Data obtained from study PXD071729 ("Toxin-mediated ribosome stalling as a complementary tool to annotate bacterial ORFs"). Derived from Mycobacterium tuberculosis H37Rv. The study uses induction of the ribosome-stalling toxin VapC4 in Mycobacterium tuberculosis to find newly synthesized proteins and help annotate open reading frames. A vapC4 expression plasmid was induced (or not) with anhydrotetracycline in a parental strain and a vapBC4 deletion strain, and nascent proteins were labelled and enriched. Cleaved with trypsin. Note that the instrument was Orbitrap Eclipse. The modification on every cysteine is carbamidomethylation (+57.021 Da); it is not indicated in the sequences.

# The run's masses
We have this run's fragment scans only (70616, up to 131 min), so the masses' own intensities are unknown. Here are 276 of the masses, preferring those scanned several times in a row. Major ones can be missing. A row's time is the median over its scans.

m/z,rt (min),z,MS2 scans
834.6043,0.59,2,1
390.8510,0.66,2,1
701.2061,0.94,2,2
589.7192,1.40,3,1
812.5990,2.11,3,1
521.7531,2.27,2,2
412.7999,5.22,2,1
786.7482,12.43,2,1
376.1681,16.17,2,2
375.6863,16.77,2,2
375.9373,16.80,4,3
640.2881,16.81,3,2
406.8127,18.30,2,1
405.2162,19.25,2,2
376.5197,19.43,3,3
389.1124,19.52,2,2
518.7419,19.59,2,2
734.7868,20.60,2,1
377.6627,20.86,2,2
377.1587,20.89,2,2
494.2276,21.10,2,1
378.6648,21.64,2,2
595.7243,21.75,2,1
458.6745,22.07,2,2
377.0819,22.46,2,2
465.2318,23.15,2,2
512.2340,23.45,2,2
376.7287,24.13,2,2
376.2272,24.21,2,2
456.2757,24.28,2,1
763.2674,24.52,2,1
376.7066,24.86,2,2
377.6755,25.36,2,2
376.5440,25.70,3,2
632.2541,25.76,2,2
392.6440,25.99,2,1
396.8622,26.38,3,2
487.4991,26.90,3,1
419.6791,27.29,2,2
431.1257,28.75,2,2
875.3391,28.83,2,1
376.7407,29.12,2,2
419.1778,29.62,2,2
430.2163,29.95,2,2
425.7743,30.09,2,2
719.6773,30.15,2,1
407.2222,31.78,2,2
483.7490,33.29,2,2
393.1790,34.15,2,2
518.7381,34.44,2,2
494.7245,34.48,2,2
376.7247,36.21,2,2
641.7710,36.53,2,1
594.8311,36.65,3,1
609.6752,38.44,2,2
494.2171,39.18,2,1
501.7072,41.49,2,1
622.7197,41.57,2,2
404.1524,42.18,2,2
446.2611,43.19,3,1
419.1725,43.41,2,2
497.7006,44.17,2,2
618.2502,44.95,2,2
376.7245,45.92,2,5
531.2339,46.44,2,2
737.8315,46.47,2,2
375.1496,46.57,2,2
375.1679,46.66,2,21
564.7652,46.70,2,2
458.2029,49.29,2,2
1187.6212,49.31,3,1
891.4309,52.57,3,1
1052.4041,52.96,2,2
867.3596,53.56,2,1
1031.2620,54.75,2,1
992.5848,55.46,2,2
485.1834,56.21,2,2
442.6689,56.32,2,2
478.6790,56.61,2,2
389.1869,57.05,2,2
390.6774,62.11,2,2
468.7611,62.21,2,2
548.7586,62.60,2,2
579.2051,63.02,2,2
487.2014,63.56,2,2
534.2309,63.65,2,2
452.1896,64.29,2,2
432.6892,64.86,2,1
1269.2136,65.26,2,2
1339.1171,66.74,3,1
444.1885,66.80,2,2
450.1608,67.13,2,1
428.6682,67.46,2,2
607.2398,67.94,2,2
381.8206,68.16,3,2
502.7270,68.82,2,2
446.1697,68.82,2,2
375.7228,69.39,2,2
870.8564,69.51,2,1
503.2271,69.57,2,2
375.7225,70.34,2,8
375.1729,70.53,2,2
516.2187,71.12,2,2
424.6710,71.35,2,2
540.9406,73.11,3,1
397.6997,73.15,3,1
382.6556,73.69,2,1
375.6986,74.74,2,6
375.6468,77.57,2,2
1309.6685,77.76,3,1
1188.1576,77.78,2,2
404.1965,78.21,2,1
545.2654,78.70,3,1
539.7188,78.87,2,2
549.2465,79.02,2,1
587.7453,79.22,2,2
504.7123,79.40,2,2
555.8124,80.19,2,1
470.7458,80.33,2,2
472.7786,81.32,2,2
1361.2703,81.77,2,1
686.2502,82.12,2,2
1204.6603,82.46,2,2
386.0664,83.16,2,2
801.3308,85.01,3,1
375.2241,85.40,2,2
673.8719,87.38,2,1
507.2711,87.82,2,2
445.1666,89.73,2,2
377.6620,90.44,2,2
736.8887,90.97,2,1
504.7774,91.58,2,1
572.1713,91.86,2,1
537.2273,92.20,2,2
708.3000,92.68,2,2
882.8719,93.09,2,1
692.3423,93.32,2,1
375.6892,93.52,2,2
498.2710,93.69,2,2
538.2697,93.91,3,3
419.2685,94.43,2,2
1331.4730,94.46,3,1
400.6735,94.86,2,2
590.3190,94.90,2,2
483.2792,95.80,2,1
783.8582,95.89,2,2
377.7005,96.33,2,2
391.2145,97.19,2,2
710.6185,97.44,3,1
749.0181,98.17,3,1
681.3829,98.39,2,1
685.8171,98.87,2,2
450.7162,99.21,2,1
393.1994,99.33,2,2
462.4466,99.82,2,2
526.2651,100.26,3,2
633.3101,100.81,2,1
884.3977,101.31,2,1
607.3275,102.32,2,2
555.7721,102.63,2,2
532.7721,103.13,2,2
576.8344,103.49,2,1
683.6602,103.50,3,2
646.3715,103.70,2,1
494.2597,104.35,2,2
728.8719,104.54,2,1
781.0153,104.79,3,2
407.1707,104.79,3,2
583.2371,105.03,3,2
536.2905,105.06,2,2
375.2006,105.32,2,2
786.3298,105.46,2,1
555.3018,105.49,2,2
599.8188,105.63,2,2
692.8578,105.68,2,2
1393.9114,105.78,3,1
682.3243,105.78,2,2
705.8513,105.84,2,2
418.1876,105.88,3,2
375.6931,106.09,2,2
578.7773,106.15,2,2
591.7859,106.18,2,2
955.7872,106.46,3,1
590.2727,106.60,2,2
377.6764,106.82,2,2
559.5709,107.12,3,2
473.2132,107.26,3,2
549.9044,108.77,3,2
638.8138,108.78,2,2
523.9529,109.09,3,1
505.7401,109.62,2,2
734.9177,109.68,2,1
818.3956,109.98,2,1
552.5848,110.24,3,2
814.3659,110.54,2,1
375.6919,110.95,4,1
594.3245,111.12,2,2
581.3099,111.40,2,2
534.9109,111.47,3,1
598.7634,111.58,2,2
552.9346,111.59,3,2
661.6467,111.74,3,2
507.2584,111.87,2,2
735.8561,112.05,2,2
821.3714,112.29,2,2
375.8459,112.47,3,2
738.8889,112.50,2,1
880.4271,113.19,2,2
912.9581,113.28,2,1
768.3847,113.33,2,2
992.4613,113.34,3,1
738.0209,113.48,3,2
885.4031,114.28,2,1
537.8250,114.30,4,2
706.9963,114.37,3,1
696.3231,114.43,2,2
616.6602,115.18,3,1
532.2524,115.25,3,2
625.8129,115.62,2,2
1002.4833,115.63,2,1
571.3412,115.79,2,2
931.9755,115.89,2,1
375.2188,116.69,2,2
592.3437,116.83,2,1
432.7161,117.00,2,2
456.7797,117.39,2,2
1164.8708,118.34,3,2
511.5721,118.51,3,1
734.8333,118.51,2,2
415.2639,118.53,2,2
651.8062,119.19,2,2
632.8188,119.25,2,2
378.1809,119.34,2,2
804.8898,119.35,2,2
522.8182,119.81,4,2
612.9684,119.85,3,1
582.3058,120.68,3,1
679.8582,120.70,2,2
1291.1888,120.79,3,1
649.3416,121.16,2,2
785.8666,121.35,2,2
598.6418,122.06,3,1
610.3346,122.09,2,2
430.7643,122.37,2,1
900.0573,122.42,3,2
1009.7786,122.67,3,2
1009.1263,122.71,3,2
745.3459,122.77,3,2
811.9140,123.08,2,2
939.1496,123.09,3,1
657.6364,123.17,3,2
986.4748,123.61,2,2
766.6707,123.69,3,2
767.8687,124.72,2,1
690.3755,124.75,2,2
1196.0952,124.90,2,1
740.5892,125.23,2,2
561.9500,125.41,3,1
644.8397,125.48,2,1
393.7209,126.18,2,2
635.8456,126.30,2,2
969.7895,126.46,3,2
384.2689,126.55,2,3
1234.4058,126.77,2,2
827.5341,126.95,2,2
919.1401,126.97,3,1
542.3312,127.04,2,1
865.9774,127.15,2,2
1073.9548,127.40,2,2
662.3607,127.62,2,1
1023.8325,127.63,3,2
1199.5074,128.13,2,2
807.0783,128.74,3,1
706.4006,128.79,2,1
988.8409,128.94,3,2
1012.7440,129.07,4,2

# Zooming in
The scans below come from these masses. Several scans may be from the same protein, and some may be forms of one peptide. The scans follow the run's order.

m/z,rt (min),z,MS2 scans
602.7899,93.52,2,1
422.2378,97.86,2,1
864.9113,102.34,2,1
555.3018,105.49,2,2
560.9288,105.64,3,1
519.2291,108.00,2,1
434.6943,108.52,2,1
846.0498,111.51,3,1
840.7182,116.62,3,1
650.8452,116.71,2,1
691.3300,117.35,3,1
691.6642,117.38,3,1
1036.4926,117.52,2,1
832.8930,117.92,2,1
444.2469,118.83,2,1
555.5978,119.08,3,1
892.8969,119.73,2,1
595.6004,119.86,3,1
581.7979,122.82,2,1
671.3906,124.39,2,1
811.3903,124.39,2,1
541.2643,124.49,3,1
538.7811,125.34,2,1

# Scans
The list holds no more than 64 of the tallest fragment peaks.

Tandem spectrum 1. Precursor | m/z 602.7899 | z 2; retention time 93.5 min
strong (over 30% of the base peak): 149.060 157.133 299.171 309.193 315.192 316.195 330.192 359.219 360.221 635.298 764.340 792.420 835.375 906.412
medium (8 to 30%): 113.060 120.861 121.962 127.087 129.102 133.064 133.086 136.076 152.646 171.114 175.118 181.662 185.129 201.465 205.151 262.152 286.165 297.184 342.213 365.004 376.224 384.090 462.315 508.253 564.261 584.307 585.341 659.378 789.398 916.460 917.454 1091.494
Peak identities: 175.118 y1 +R | 262.152 y2 +S | 564.261 y5 +MGN | 635.298 y6 +A | 764.340 y7 +E | 835.375 y8 +A | 906.412 y9 +A | 1091.494 y11 +GQ | 171.114 b2 +IG | 299.171 b3 +Q
Putative IDs: {"IGQAAEAMGNSR": 0.99}
From: MPT51/MPB51 antigen (mpt51, P9WQN7)

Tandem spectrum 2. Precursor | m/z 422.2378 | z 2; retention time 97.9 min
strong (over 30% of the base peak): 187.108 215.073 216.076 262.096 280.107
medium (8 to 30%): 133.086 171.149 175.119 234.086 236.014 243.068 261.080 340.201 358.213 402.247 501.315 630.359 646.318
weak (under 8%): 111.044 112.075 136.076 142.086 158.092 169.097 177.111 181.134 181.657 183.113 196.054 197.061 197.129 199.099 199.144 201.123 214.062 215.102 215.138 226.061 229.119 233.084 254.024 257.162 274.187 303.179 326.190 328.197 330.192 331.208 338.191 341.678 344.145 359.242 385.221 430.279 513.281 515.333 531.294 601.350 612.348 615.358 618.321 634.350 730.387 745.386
Peak identities: 175.119 y1 +R | 359.242 y3 +AI | 430.279 y4 +A | 501.315 y5 +A | 615.358 y6 +N | 730.387 y7 +D | 229.119 b2 +ID | 158.092 y1-NH3 | 201.123 a2
Putative IDs: {"IDNAAAIR": 0.90}
From: Uncharacterized protein Rv0647c (Rv0647c, P9WQI1)
Looks chimeric with: VVDELNR (2+, m/z 422.73): 199.144 b2 | 402.247 y3 | 531.294 y4 | 646.318 y5 | 745.386 y6

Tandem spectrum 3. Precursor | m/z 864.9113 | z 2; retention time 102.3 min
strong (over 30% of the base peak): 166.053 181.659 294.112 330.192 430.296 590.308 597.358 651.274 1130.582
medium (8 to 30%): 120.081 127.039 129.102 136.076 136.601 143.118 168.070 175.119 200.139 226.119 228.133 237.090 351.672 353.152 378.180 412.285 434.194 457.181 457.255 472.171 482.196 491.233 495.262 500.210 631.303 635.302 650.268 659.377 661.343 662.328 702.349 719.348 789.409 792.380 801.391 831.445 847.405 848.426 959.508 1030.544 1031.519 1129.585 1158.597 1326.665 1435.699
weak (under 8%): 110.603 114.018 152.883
Peak identities: 166.053 y1 +M(ox) | 237.090 y2 +A | 294.112 y3 +G | 457.181 y4 +Y | 590.308 b7 | 661.343 b8 +A | 831.445 b10 +AV | 959.508 b12 +GA | 1030.544 b13 +A | 1158.597 b14 +Q | 1435.699 b17 +GGY | 143.118 a2 | 226.119 int. APG | 228.133 int. AVG | 136.076 Imm-Y
Putative IDs: {"GLAPGGHAAVGAAQGGYGAM(ox)": 0.99}
From: MPT51/MPB51 antigen (mpt51, P9WQN7)

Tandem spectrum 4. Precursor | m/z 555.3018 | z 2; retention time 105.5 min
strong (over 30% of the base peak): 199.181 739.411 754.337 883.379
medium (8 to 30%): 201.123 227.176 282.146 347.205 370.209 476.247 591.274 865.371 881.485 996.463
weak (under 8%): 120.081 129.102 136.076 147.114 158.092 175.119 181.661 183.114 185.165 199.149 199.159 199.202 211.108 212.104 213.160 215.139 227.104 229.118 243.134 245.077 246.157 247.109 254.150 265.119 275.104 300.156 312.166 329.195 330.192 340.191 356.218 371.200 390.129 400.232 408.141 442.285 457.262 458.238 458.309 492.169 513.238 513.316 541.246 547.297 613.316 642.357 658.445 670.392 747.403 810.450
Peak identities: 175.119 y1 +R | 329.195 y3 +PG | 400.232 y4 +A | 513.316 y5 +L | 642.357 y6 +E | 739.411 y7 +P | 370.209 y7++ | 810.450 y8 +A | 881.485 y9 +A | 229.118 b2 +EV | 300.156 b3 +A | 158.092 y1-NH3 | 312.166 y3-NH3 | 211.108 b2-H2O | 282.146 b3-H2O | 201.123 a2
Putative IDs: {"EVAAPELAPGR": 0.99}
From: Hydroxylase (Rv3094c, O05773)
Looks chimeric with: LIEYDETAR (2+, m/z 555.28): 227.176 b2 | 246.157 y2 | 347.205 y3 | 356.218 b3 | 476.247 y4 | 591.274 y5 | 754.337 y6 | 883.379 y7 | 996.463 y8

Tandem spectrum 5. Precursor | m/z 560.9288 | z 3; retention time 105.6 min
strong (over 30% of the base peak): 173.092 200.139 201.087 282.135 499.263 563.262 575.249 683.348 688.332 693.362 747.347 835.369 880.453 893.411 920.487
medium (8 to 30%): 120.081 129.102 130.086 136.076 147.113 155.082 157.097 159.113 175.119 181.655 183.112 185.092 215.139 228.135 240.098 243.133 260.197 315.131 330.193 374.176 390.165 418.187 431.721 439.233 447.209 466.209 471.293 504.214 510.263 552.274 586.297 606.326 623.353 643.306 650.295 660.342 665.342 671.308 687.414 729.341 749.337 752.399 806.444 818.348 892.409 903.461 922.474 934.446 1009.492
Peak identities: 175.119 y1 +R | 466.209 y4 +SM(ox)G | 563.262 y5 +P | 282.135 y5++ | 650.295 y6 +S | 747.347 y7 +P | 374.176 y7++ | 575.249 b5 | 688.332 b6 +L | 835.369 b7 +M(ox) | 499.263 y5-CH4SO | 586.297 y6-CH4SO | 683.348 y7-CH4SO | 729.341 y7-H2O | 671.308 b6-NH3 | 818.348 b7-NH3 | 390.165 int. PYE | 504.214 int. PYEN | 136.076 Imm-Y
Putative IDs: {"APYENLM(ox)VPSPSM(ox)GR": 0.99}
From: MPT51/MPB51 antigen (mpt51, P9WQN7)
Looks chimeric with: AENLSCSVIK (2+, m/z 560.79): 147.113 y1 | 201.087 b2 | 260.197 y2 | 315.131 b3 | 606.326 y5 | 693.362 y6 | 806.444 y7 | 920.487 y8

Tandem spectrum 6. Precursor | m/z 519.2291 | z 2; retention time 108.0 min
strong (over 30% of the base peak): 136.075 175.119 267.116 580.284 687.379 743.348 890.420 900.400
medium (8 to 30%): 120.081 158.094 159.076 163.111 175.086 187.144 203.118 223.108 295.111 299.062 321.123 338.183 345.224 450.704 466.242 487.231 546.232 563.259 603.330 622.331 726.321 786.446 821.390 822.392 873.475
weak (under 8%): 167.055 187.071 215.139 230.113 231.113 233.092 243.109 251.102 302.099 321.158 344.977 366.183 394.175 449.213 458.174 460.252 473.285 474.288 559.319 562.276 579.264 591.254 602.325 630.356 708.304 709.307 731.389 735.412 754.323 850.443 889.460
Peak identities: 175.119 y1 +R | 338.183 y2 +Y | 466.242 y3 +Q | 580.284 y4 +N | 743.348 y5 +Y | 890.420 y6 +F | 295.111 b2 +M(ox)F | 458.174 b3 +Y | 158.094 y1-NH3 | 321.158 y2-NH3 | 449.213 y3-NH3 | 562.276 y4-H2O | 563.259 y4-NH3 | 726.321 y5-NH3 | 231.113 b2-CH4SO | 394.175 b3-CH4SO | 267.116 a2 | 487.231 precursor-CH4SO++ | 243.109 int. NQ | 120.081 Imm-F | 136.075 Imm-Y
Putative IDs: {"M(ox)FYNQYR": 0.99}
From: MPT51/MPB51 antigen (mpt51, P9WQN7)
Looks chimeric with: YSVGAVDAVR (2+, m/z 518.78): 251.102 b2 | 345.224 y3 | 460.252 y4 | 559.319 y5 | 630.356 y6 | 687.379 y7 | 786.446 y8 | 873.475 y9

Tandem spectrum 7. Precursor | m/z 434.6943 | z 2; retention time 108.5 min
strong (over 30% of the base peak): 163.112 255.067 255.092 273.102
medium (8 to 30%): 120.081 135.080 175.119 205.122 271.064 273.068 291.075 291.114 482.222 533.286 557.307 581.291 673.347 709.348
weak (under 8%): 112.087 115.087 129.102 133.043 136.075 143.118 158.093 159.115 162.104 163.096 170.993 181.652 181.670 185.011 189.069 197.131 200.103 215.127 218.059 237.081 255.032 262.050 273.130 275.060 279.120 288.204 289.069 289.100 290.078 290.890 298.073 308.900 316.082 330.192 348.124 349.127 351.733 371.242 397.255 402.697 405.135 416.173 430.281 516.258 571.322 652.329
Peak identities: 175.119 y1 +R | 533.286 y4 +PFN | 189.069 b2 +MG | 158.093 y1-NH3 | 516.258 y4-NH3 | 402.697 precursor-CH4SO++ | 112.087 Imm-R-NH3 | 120.081 Imm-F
Putative IDs: {"MGM(ox)PFNR": 0.85, "anything else": 0.15}
From: Succinate dehydrogenase flavoprotein subunit (sdhA, O53370)

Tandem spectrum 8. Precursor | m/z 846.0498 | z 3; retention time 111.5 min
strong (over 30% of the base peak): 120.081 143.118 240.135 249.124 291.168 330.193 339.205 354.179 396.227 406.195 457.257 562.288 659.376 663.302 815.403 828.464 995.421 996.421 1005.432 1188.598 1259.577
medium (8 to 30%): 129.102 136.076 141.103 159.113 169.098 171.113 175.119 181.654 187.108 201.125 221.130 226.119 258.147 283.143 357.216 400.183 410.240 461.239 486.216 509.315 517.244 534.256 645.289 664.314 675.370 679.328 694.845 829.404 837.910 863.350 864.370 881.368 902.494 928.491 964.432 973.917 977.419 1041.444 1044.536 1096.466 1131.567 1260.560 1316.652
Peak identities: 291.168 y3 +GSK | 406.195 y4 +D | 534.256 y5 +Q | 663.302 y6 +E | 881.368 y7 +W(diox) | 995.421 y8 +N | 1096.466 y9 +T | 1005.432 y18++ | 171.113 b2 +GI | 258.147 b3 +S | 357.216 b4 +V | 129.102 y1-H2O | 645.289 y6-H2O | 863.350 y7-H2O | 996.421 y18-H2O++ | 240.135 b3-H2O | 339.205 b4-H2O | 509.315 b6-H2O | 143.118 a2 | 226.119 int. PAG | 283.143 int. PAGG | 354.179 int. PAGGA | 517.244 int. PAGGAY | 136.076 Imm-Y
Putative IDs: {"GISVVAPAGGAYSM(ox)YTNW(diox)EQDGSK": 0.40, "anything else": 0.60}
From: MPT51/MPB51 antigen (mpt51, P9WQN7), if the peptide is right

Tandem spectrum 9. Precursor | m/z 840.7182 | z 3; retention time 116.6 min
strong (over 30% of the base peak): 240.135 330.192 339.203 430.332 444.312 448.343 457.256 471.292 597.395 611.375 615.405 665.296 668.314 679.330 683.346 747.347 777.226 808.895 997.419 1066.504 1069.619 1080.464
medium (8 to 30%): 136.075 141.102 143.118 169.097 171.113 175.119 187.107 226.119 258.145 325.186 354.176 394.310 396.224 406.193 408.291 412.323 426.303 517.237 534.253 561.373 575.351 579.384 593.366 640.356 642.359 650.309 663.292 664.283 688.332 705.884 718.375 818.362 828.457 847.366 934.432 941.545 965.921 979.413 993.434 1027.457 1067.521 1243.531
Peak identities: 406.193 y4 | 534.253 y5 +Q | 663.292 y6 +E | 979.413 y8 +NW(ox) | 1080.464 y9 +T | 1243.531 y10 +Y | 997.419 y18++ | 171.113 b2 +GI | 258.145 b3 +S | 847.366 y7-H2O | 240.135 b3-H2O | 339.203 b4-H2O | 143.118 a2 | 136.075 Imm-Y
Putative IDs: {"GISVVAPAGGAYSM(ox)YTNW(ox)EQDGSK": 0.40, "anything else": 0.60}
From: MPT51/MPB51 antigen (mpt51, P9WQN7), if the peptide is right

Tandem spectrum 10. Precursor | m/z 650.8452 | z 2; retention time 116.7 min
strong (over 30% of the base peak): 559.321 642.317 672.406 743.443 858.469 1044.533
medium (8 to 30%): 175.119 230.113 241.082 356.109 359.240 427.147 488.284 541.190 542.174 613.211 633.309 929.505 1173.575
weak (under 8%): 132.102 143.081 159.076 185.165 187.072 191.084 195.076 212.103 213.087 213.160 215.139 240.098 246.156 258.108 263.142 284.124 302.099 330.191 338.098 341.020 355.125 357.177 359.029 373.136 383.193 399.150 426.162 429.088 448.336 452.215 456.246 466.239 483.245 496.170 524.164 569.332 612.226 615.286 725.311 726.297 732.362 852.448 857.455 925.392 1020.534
Peak identities: 132.102 y1 +L | 263.142 y2 +M | 732.362 y7 | 213.160 b2 +VL | 569.332 b5 +LDQ | 852.448 b8 +PAD | 1020.534 b10-H2O | 185.165 a2
Putative IDs: {"VLLDQPADVSML": 0.90}
From: Hydroxylase (Rv3094c, O05773)
Looks chimeric with: QEDADALAEIAR (2+, m/z 651.32): 175.119 y1 | 246.156 y2 | 258.108 b2 | 359.240 y3 | 373.136 b3 | 488.284 y4 | 559.321 y5 | 672.406 y6 | 743.443 y7 | 858.469 y8 | 929.505 y9 | 1044.533 y10 | 1173.575 y11

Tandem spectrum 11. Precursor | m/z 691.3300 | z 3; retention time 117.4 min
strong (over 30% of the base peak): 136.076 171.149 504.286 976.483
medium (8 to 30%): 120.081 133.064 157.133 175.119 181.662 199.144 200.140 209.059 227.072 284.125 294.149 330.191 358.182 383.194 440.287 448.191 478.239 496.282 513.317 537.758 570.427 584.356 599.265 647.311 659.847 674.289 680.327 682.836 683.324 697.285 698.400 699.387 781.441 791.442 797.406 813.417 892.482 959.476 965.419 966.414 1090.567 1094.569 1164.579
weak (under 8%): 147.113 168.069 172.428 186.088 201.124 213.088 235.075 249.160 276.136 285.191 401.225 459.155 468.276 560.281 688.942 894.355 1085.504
Peak identities: 175.119 y1 +R | 513.317 y4 +PLQ | 584.356 y5 +A | 698.400 y6 +N | 813.417 y7 +D | 976.483 y8 +Y | 659.847 y12++ | 235.075 b2 +SM(ox) | 697.285 b6 | 496.282 y4-NH3 | 959.476 y8-NH3 | 894.355 b9-H2O | 965.419 b10-H2O | 186.088 int. AGG | 136.076 Imm-Y
Putative IDs: {"SM(ox)YDLAGGTAIYDNAPLQR": 0.99}
From: Hydroxylase (Rv3094c, O05773)

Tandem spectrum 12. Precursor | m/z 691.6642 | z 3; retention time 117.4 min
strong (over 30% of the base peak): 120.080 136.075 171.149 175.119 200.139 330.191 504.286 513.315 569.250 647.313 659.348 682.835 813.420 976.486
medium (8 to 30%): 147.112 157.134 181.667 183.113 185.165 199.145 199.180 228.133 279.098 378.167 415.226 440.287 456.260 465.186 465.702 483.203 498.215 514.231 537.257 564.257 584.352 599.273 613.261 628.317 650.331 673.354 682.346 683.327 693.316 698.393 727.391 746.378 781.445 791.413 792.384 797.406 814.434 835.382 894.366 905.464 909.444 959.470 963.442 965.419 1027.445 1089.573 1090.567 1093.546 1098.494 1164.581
Peak identities: 175.119 y1 +R | 513.315 y4 +PLQ | 584.352 y5 +A | 698.393 y6 +N | 813.420 y7 +D | 976.486 y8 +Y | 1089.573 y9 +I | 959.470 y8-NH3 | 894.366 b9-H2O | 136.075 Imm-Y | 1090.567 y9 M+1
Putative IDs: {"SM(ox)YDLAGGTAIYDNAPLQR picked at isotope +1": 0.90}
From: Hydroxylase (Rv3094c, O05773)

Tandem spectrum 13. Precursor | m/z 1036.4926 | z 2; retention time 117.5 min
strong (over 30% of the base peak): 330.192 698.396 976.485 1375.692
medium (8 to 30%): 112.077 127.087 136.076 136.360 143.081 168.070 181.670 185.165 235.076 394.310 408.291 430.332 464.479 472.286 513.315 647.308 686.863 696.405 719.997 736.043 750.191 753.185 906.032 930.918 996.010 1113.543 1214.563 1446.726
The same neutral mass as scan 11, in a different charge state and at about the same time. Shared peaks include that scan's b2, y4, y6 and y8.
Peak identities: 513.315 y4 | 698.396 y6 +NA | 976.485 y8 +YD | 1375.692 y13 | 1446.726 y14 +A | 235.076 b2 +SM(ox) | 136.076 Imm-Y
Putative IDs: {"SM(ox)YDLAGGTAIYDNAPLQR": 0.90}
From: Hydroxylase (Rv3094c, O05773)

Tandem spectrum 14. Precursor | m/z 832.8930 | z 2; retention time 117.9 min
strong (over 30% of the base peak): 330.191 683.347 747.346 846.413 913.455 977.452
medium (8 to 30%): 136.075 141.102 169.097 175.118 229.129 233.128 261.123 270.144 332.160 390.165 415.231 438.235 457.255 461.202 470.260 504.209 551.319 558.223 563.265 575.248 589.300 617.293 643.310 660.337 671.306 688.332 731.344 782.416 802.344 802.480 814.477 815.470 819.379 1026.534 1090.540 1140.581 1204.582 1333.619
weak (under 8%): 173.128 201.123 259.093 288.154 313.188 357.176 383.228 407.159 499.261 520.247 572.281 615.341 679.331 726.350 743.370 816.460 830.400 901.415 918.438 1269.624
Against scan 5, the neutral mass is about 15.99 Da lighter. Recurring here: scan 5's b5, b6, y1, y5 and y7. Moved by the same mass: scan 5's b7 to 819.379.
Peak identities: 175.118 y1 +R | 563.265 y5 | 747.346 y7 +PS | 846.413 y8 +V | 977.452 y9 +M | 1090.540 y10 +L | 1204.582 y11 +N | 1333.619 y12 +E | 169.097 b2 +AP | 332.160 b3 +Y | 461.202 b4 +E | 575.248 b5 +N | 688.332 b6 +L | 819.379 b7 +M | 918.438 b8 +V | 499.261 y5-CH4SO | 683.347 y7-CH4SO | 782.416 y8-CH4SO | 913.455 y9-CH4SO | 1026.534 y10-CH4SO | 1140.581 y11-CH4SO | 1269.624 y12-CH4SO | 558.223 b5-NH3 | 671.306 b6-NH3 | 802.344 b7-NH3 | 901.415 b8-NH3 | 141.102 a2 | 660.337 a6 | 233.128 int. PY-CO | 261.123 int. PY | 357.176 int. ENL | 390.165 int. PYE | 504.209 int. PYEN | 617.293 int. PYENL | 136.075 Imm-Y
Putative IDs: {"APYENLMVPSPSM(ox)GR": 0.99}
From: MPT51/MPB51 antigen (mpt51, P9WQN7)

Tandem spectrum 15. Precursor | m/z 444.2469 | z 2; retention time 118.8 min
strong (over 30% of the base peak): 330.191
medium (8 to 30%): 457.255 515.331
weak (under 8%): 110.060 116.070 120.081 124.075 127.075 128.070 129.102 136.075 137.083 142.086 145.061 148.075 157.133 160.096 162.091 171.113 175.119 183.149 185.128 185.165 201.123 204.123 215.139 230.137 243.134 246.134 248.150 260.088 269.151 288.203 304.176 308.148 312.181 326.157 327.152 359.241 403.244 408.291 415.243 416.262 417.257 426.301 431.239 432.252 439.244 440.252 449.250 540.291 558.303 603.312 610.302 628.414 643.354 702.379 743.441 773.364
Peak identities: 175.119 y1 +R | 288.203 y2 +I | 359.241 y3 +A | 416.262 y4 +G | 515.331 y5 +V | 628.414 y6 +I | 743.441 y7 +D | 145.061 b2 +SG | 260.088 b3 +D
Putative IDs: {"SGDIVGAIR": 0.90}
From: MPT51/MPB51 antigen (mpt51, P9WQN7)

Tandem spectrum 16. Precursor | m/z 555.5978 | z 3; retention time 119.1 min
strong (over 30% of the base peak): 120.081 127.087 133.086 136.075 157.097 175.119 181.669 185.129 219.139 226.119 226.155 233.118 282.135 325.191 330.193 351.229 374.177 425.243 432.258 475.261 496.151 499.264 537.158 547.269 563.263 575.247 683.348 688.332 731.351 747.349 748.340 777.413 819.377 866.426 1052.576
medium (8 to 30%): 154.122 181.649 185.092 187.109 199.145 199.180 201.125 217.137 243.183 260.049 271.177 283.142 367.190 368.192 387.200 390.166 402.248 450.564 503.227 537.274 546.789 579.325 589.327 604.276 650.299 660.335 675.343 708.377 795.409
Same neutral mass as scan 14, at another charge. Recurring here: scan 14's b5, b6, b7, y1, y5 and y7.
Peak identities: 175.119 y1 +R | 563.263 y5 | 282.135 y5++ | 650.299 y6 +S | 747.349 y7 +P | 374.177 y7++ | 575.247 b5 | 688.332 b6 +L | 819.377 b7 +M | 499.264 y5-CH4SO | 683.348 y7-CH4SO | 660.335 a6 | 390.166 int. PYE | 748.340 int. PYENLM | 136.075 Imm-Y
Putative IDs: {"APYENLMVPSPSM(ox)GR": 0.99}
From: MPT51/MPB51 antigen (mpt51, P9WQN7)

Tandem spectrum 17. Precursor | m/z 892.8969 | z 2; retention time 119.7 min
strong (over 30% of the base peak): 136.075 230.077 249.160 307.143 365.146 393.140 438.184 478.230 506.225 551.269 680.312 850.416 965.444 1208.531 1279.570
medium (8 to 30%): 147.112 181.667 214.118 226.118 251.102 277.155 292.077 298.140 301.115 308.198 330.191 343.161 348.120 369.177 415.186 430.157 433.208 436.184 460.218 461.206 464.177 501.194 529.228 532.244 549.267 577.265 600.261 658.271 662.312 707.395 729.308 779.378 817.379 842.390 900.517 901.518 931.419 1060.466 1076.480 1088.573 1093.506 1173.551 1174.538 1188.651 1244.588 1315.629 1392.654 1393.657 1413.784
Peak identities: 147.112 y1 +K | 307.143 y2 +C | 438.184 y3 +M | 551.269 y4 +I | 680.312 y5 +E | 779.378 y6 +V | 850.416 y7 +A | 965.444 y8 +D | 1093.506 y9 +Q | 1208.531 y10 +D | 1279.570 y11 +A | 1392.654 y12 +L | 230.077 b3 +GGD | 393.140 b4 +Y | 506.225 b5 +L | 577.265 b6 +A | 1076.480 y9-NH3 | 365.146 a4 | 478.230 a5 | 549.267 a6 | 249.160 int. YL-CO | 277.155 int. YL | 292.077 int. MC | 430.157 int. ADQD | 136.075 Imm-Y | 1393.657 y12 M+1
Putative IDs: {"GGDYLADQDAVEIMCK": 0.99}
From: Succinate dehydrogenase flavoprotein subunit (sdhA, O53370)

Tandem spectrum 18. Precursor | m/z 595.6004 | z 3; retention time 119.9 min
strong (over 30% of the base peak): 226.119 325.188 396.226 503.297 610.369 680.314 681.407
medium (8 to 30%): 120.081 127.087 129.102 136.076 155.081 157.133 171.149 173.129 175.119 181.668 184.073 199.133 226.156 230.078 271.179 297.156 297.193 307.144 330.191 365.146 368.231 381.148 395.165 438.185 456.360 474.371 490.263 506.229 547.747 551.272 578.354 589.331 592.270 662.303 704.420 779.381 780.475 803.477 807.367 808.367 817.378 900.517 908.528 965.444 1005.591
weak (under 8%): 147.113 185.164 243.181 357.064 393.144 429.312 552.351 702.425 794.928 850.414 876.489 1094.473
The same neutral mass as scan 17, at another charge and at about the same time. Recurring here: that scan's y1, y2, y3, y4, y5, y6, y7 and y8.
Peak identities: 147.113 y1 +K | 307.144 y2 +C | 438.185 y3 +M | 551.272 y4 +I | 680.314 y5 +E | 779.381 y6 +V | 850.414 y7 +A | 965.444 y8 +D | 230.078 b3 +GGD | 393.144 b4 +Y | 506.229 b5 +L | 129.102 y1-H2O | 662.303 y5-H2O | 365.146 a4 | 136.076 Imm-Y
Putative IDs: {"GGDYLADQDAVEIMCK": 0.99}
From: Succinate dehydrogenase flavoprotein subunit (sdhA, O53370)
Looks chimeric with: LAPGAVAPAPLGR (2+, m/z 595.36): 175.119 y1 | 610.369 y6 | 681.407 y7 | 780.475 y8 | 908.528 y10 | 1005.591 y11

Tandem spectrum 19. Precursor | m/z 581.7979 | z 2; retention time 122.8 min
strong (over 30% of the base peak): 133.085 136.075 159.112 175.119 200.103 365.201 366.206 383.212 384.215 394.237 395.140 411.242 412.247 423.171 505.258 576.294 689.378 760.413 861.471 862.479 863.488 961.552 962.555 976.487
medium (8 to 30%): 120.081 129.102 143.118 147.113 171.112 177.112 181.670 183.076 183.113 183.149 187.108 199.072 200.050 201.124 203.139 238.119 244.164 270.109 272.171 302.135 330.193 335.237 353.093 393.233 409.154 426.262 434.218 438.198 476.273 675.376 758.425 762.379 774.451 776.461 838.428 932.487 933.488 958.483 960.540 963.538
Peak identities: 175.119 y1 +R | 434.218 y3 +MQ | 505.258 y4 +A | 576.294 y5 +A | 689.378 y6 +L | 760.413 y7 +A | 861.471 y8 +T | 976.487 y9 +D | 187.108 b2 +SV | 302.135 b3 +D | 958.483 y9-H2O | 159.112 a2
Putative IDs: {"SVDTALAAMQR": 0.99}
From: Probable conserved membrane protein (Rv0012, L0T243)

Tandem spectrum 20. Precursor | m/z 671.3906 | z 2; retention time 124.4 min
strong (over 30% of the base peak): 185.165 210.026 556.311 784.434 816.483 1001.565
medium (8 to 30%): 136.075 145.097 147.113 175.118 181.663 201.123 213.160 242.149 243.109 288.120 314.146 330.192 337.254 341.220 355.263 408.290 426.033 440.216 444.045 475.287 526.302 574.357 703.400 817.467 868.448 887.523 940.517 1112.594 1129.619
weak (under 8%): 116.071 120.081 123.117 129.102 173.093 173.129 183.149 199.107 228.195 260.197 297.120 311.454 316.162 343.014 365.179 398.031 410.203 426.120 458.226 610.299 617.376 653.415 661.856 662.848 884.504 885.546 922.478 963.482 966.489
Peak identities: 147.113 y1 +K | 260.197 y2 +L | 475.287 y4 +SQ | 574.357 y5 +V | 703.400 y6 +E | 816.483 y7 +L | 887.523 y8 +A | 1001.565 y9 +N | 1129.619 y10 +Q | 213.160 b2 +VI | 341.220 b3 +Q | 526.302 b5 +NA | 129.102 y1-H2O | 1112.594 y10-NH3 | 556.311 y10-H2O++ | 185.165 a2 | 242.149 int. IQ | 243.109 int. QN | 314.146 int. QNA
Putative IDs: {"VIQNALEVSQLK": 0.99}
From: Uncharacterized protein Rv0487 (Rv0487, P9WKU9)
Looks chimeric with: TADLGVPAVNLDR (2+, m/z 670.86): 173.093 b2 | 175.118 y1 | 288.120 b3 | 458.226 b5 | 784.434 y7 | 940.517 y9

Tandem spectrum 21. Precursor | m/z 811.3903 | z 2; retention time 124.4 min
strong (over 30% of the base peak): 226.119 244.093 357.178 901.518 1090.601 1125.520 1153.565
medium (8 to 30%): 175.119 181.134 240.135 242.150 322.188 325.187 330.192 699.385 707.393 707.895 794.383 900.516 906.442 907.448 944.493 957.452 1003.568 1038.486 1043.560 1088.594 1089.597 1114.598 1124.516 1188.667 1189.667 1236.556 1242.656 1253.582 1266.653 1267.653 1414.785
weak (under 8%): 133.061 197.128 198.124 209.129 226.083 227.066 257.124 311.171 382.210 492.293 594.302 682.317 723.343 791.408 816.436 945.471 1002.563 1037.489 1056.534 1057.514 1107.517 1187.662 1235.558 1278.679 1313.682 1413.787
Peak identities: 175.119 y1 +R | 322.188 y2 +F | 492.293 y4 +AV | 906.442 y8 | 1037.489 y9 +M | 1124.516 y10 +S | 242.150 b3 +GAL | 1235.558 y11-NH3 | 907.448 y8 M+1
Putative IDs: {"GALQQSMDNNAAVFR": 0.90}
From: Succinate dehydrogenase flavoprotein subunit (sdhA, O53370)
Looks chimeric with: DQILPVYAEYQQR (2+, m/z 811.91): 244.093 b2 | 357.178 b3 | 594.302 y4 | 723.343 y5 | 794.383 y6 | 1153.565 y9 | 1266.653 y10

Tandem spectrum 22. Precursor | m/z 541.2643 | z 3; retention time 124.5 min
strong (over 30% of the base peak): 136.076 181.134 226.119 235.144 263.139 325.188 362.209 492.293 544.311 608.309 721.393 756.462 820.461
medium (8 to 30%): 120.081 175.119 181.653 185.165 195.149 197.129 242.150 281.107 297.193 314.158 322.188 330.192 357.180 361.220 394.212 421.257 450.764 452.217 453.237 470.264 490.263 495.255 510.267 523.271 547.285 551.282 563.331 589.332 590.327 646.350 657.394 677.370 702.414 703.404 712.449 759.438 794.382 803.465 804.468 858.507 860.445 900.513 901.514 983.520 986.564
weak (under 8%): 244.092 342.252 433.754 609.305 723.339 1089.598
Same neutral mass as scan 21, in a different charge state and at about the same time. The peaks in common include that scan's b3, y1, y2 and y4.
Peak identities: 175.119 y1 +R | 322.188 y2 +F | 421.257 y3 +V | 492.293 y4 +A | 563.331 y5 +A | 677.370 y6 +N | 242.150 b3 +GAL | 120.081 Imm-F
Putative IDs: {"GALQQSMDNNAAVFR": 0.90}
From: Succinate dehydrogenase flavoprotein subunit (sdhA, O53370)
Looks chimeric with: VYVIGVGM(ox)TK (2+, m/z 541.80): 263.139 b2 | 362.209 b3 | 452.217 y4 | 608.309 y6 | 721.393 y7 | 820.461 y8 | 983.520 y9

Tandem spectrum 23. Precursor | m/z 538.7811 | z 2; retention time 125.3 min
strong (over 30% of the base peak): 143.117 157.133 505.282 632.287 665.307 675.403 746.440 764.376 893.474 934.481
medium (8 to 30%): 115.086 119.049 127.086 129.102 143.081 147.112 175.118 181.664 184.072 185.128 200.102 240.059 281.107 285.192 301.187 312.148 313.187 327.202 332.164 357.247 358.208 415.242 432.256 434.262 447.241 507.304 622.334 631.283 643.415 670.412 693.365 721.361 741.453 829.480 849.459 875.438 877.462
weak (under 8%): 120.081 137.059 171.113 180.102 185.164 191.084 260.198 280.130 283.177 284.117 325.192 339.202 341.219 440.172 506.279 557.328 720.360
Peak identities: 147.112 y1 +K | 301.187 y3 +PG | 358.208 y4 +G | 505.282 y5 +F | 665.307 y6 +C | 764.376 y7 +V | 877.462 y8 +I | 934.481 y9 +G | 143.081 b2 +AA | 200.102 b3 +G | 313.187 b4 +I | 129.102 y1-H2O | 283.177 y3-H2O | 115.086 a2 | 285.192 a4 | 341.219 int. AGIV | 120.081 Imm-F
Putative IDs: {"AAGIVCFGPGK": 0.99}
From: Phosphoribosylamine--glycine ligase (purD, P9WHM9)
Looks chimeric with: ALM(ox)AGLASSLK (2+, m/z 539.30): 185.128 b2 | 260.198 y2 | 332.164 b3 | 434.262 y4 | 675.403 y7 | 746.440 y8 | 893.474 y9

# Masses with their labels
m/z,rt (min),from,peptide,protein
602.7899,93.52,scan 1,IGQAAEAMGNSR,mpt51
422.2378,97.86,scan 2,IDNAAAIR,Rv0647c
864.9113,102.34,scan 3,GLAPGGHAAVGAAQGGYGAM(ox),mpt51
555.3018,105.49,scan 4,EVAAPELAPGR,Hydroxylase (O05773)
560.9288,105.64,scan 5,APYENLM(ox)VPSPSM(ox)GR,mpt51
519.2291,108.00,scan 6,M(ox)FYNQYR,mpt51
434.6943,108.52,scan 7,MGM(ox)PFNR,sdhA
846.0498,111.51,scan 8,GISVVAPAGGAYSM(ox)YTNW(diox)EQDGSK (only a guess),"mpt51, if the peptide is right"
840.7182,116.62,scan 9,GISVVAPAGGAYSM(ox)YTNW(ox)EQDGSK (only a guess),"mpt51, if the peptide is right"
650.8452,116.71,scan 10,VLLDQPADVSML,Hydroxylase (O05773)
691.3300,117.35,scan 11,SM(ox)YDLAGGTAIYDNAPLQR,Hydroxylase (O05773)
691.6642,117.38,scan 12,SM(ox)YDLAGGTAIYDNAPLQR picked at isotope +1,Hydroxylase (O05773)
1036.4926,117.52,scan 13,SM(ox)YDLAGGTAIYDNAPLQR,Hydroxylase (O05773)
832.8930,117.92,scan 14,APYENLMVPSPSM(ox)GR,mpt51
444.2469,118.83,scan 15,SGDIVGAIR,mpt51
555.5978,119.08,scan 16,APYENLMVPSPSM(ox)GR,mpt51
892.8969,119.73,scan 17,GGDYLADQDAVEIMCK,sdhA
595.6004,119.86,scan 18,GGDYLADQDAVEIMCK,sdhA
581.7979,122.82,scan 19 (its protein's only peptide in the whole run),SVDTALAAMQR,Probable conserved membrane protein (L0T243) (rests on one peptide)
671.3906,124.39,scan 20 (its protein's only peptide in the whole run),VIQNALEVSQLK,Rv0487 (rests on one peptide)
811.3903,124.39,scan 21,GALQQSMDNNAAVFR,sdhA
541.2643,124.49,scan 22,GALQQSMDNNAAVFR,sdhA
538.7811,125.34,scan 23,AAGIVCFGPGK,purD

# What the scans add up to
- Scans 1, 3, 5, 6, 14, 15 and 16: 5 peptides of MPT51/MPB51 antigen (mpt51, P9WQN7). These scans cover residues 34-48, 133-152, 243-261 and 291-299 of its 299 residues. Scans 8 and 9 may belong here too.
- Scans 4, 10, 11, 12 and 13: 3 peptides of Hydroxylase (Rv3094c, O05773). These scans cover residues 53-63, 322-340 and 365-376 of its 376 residues.
- Scans 7, 17, 18, 21 and 22: 3 peptides of Succinate dehydrogenase flavoprotein subunit (sdhA, O53370). These scans cover residues 73-88, 100-106 and 456-470 of its 590 residues.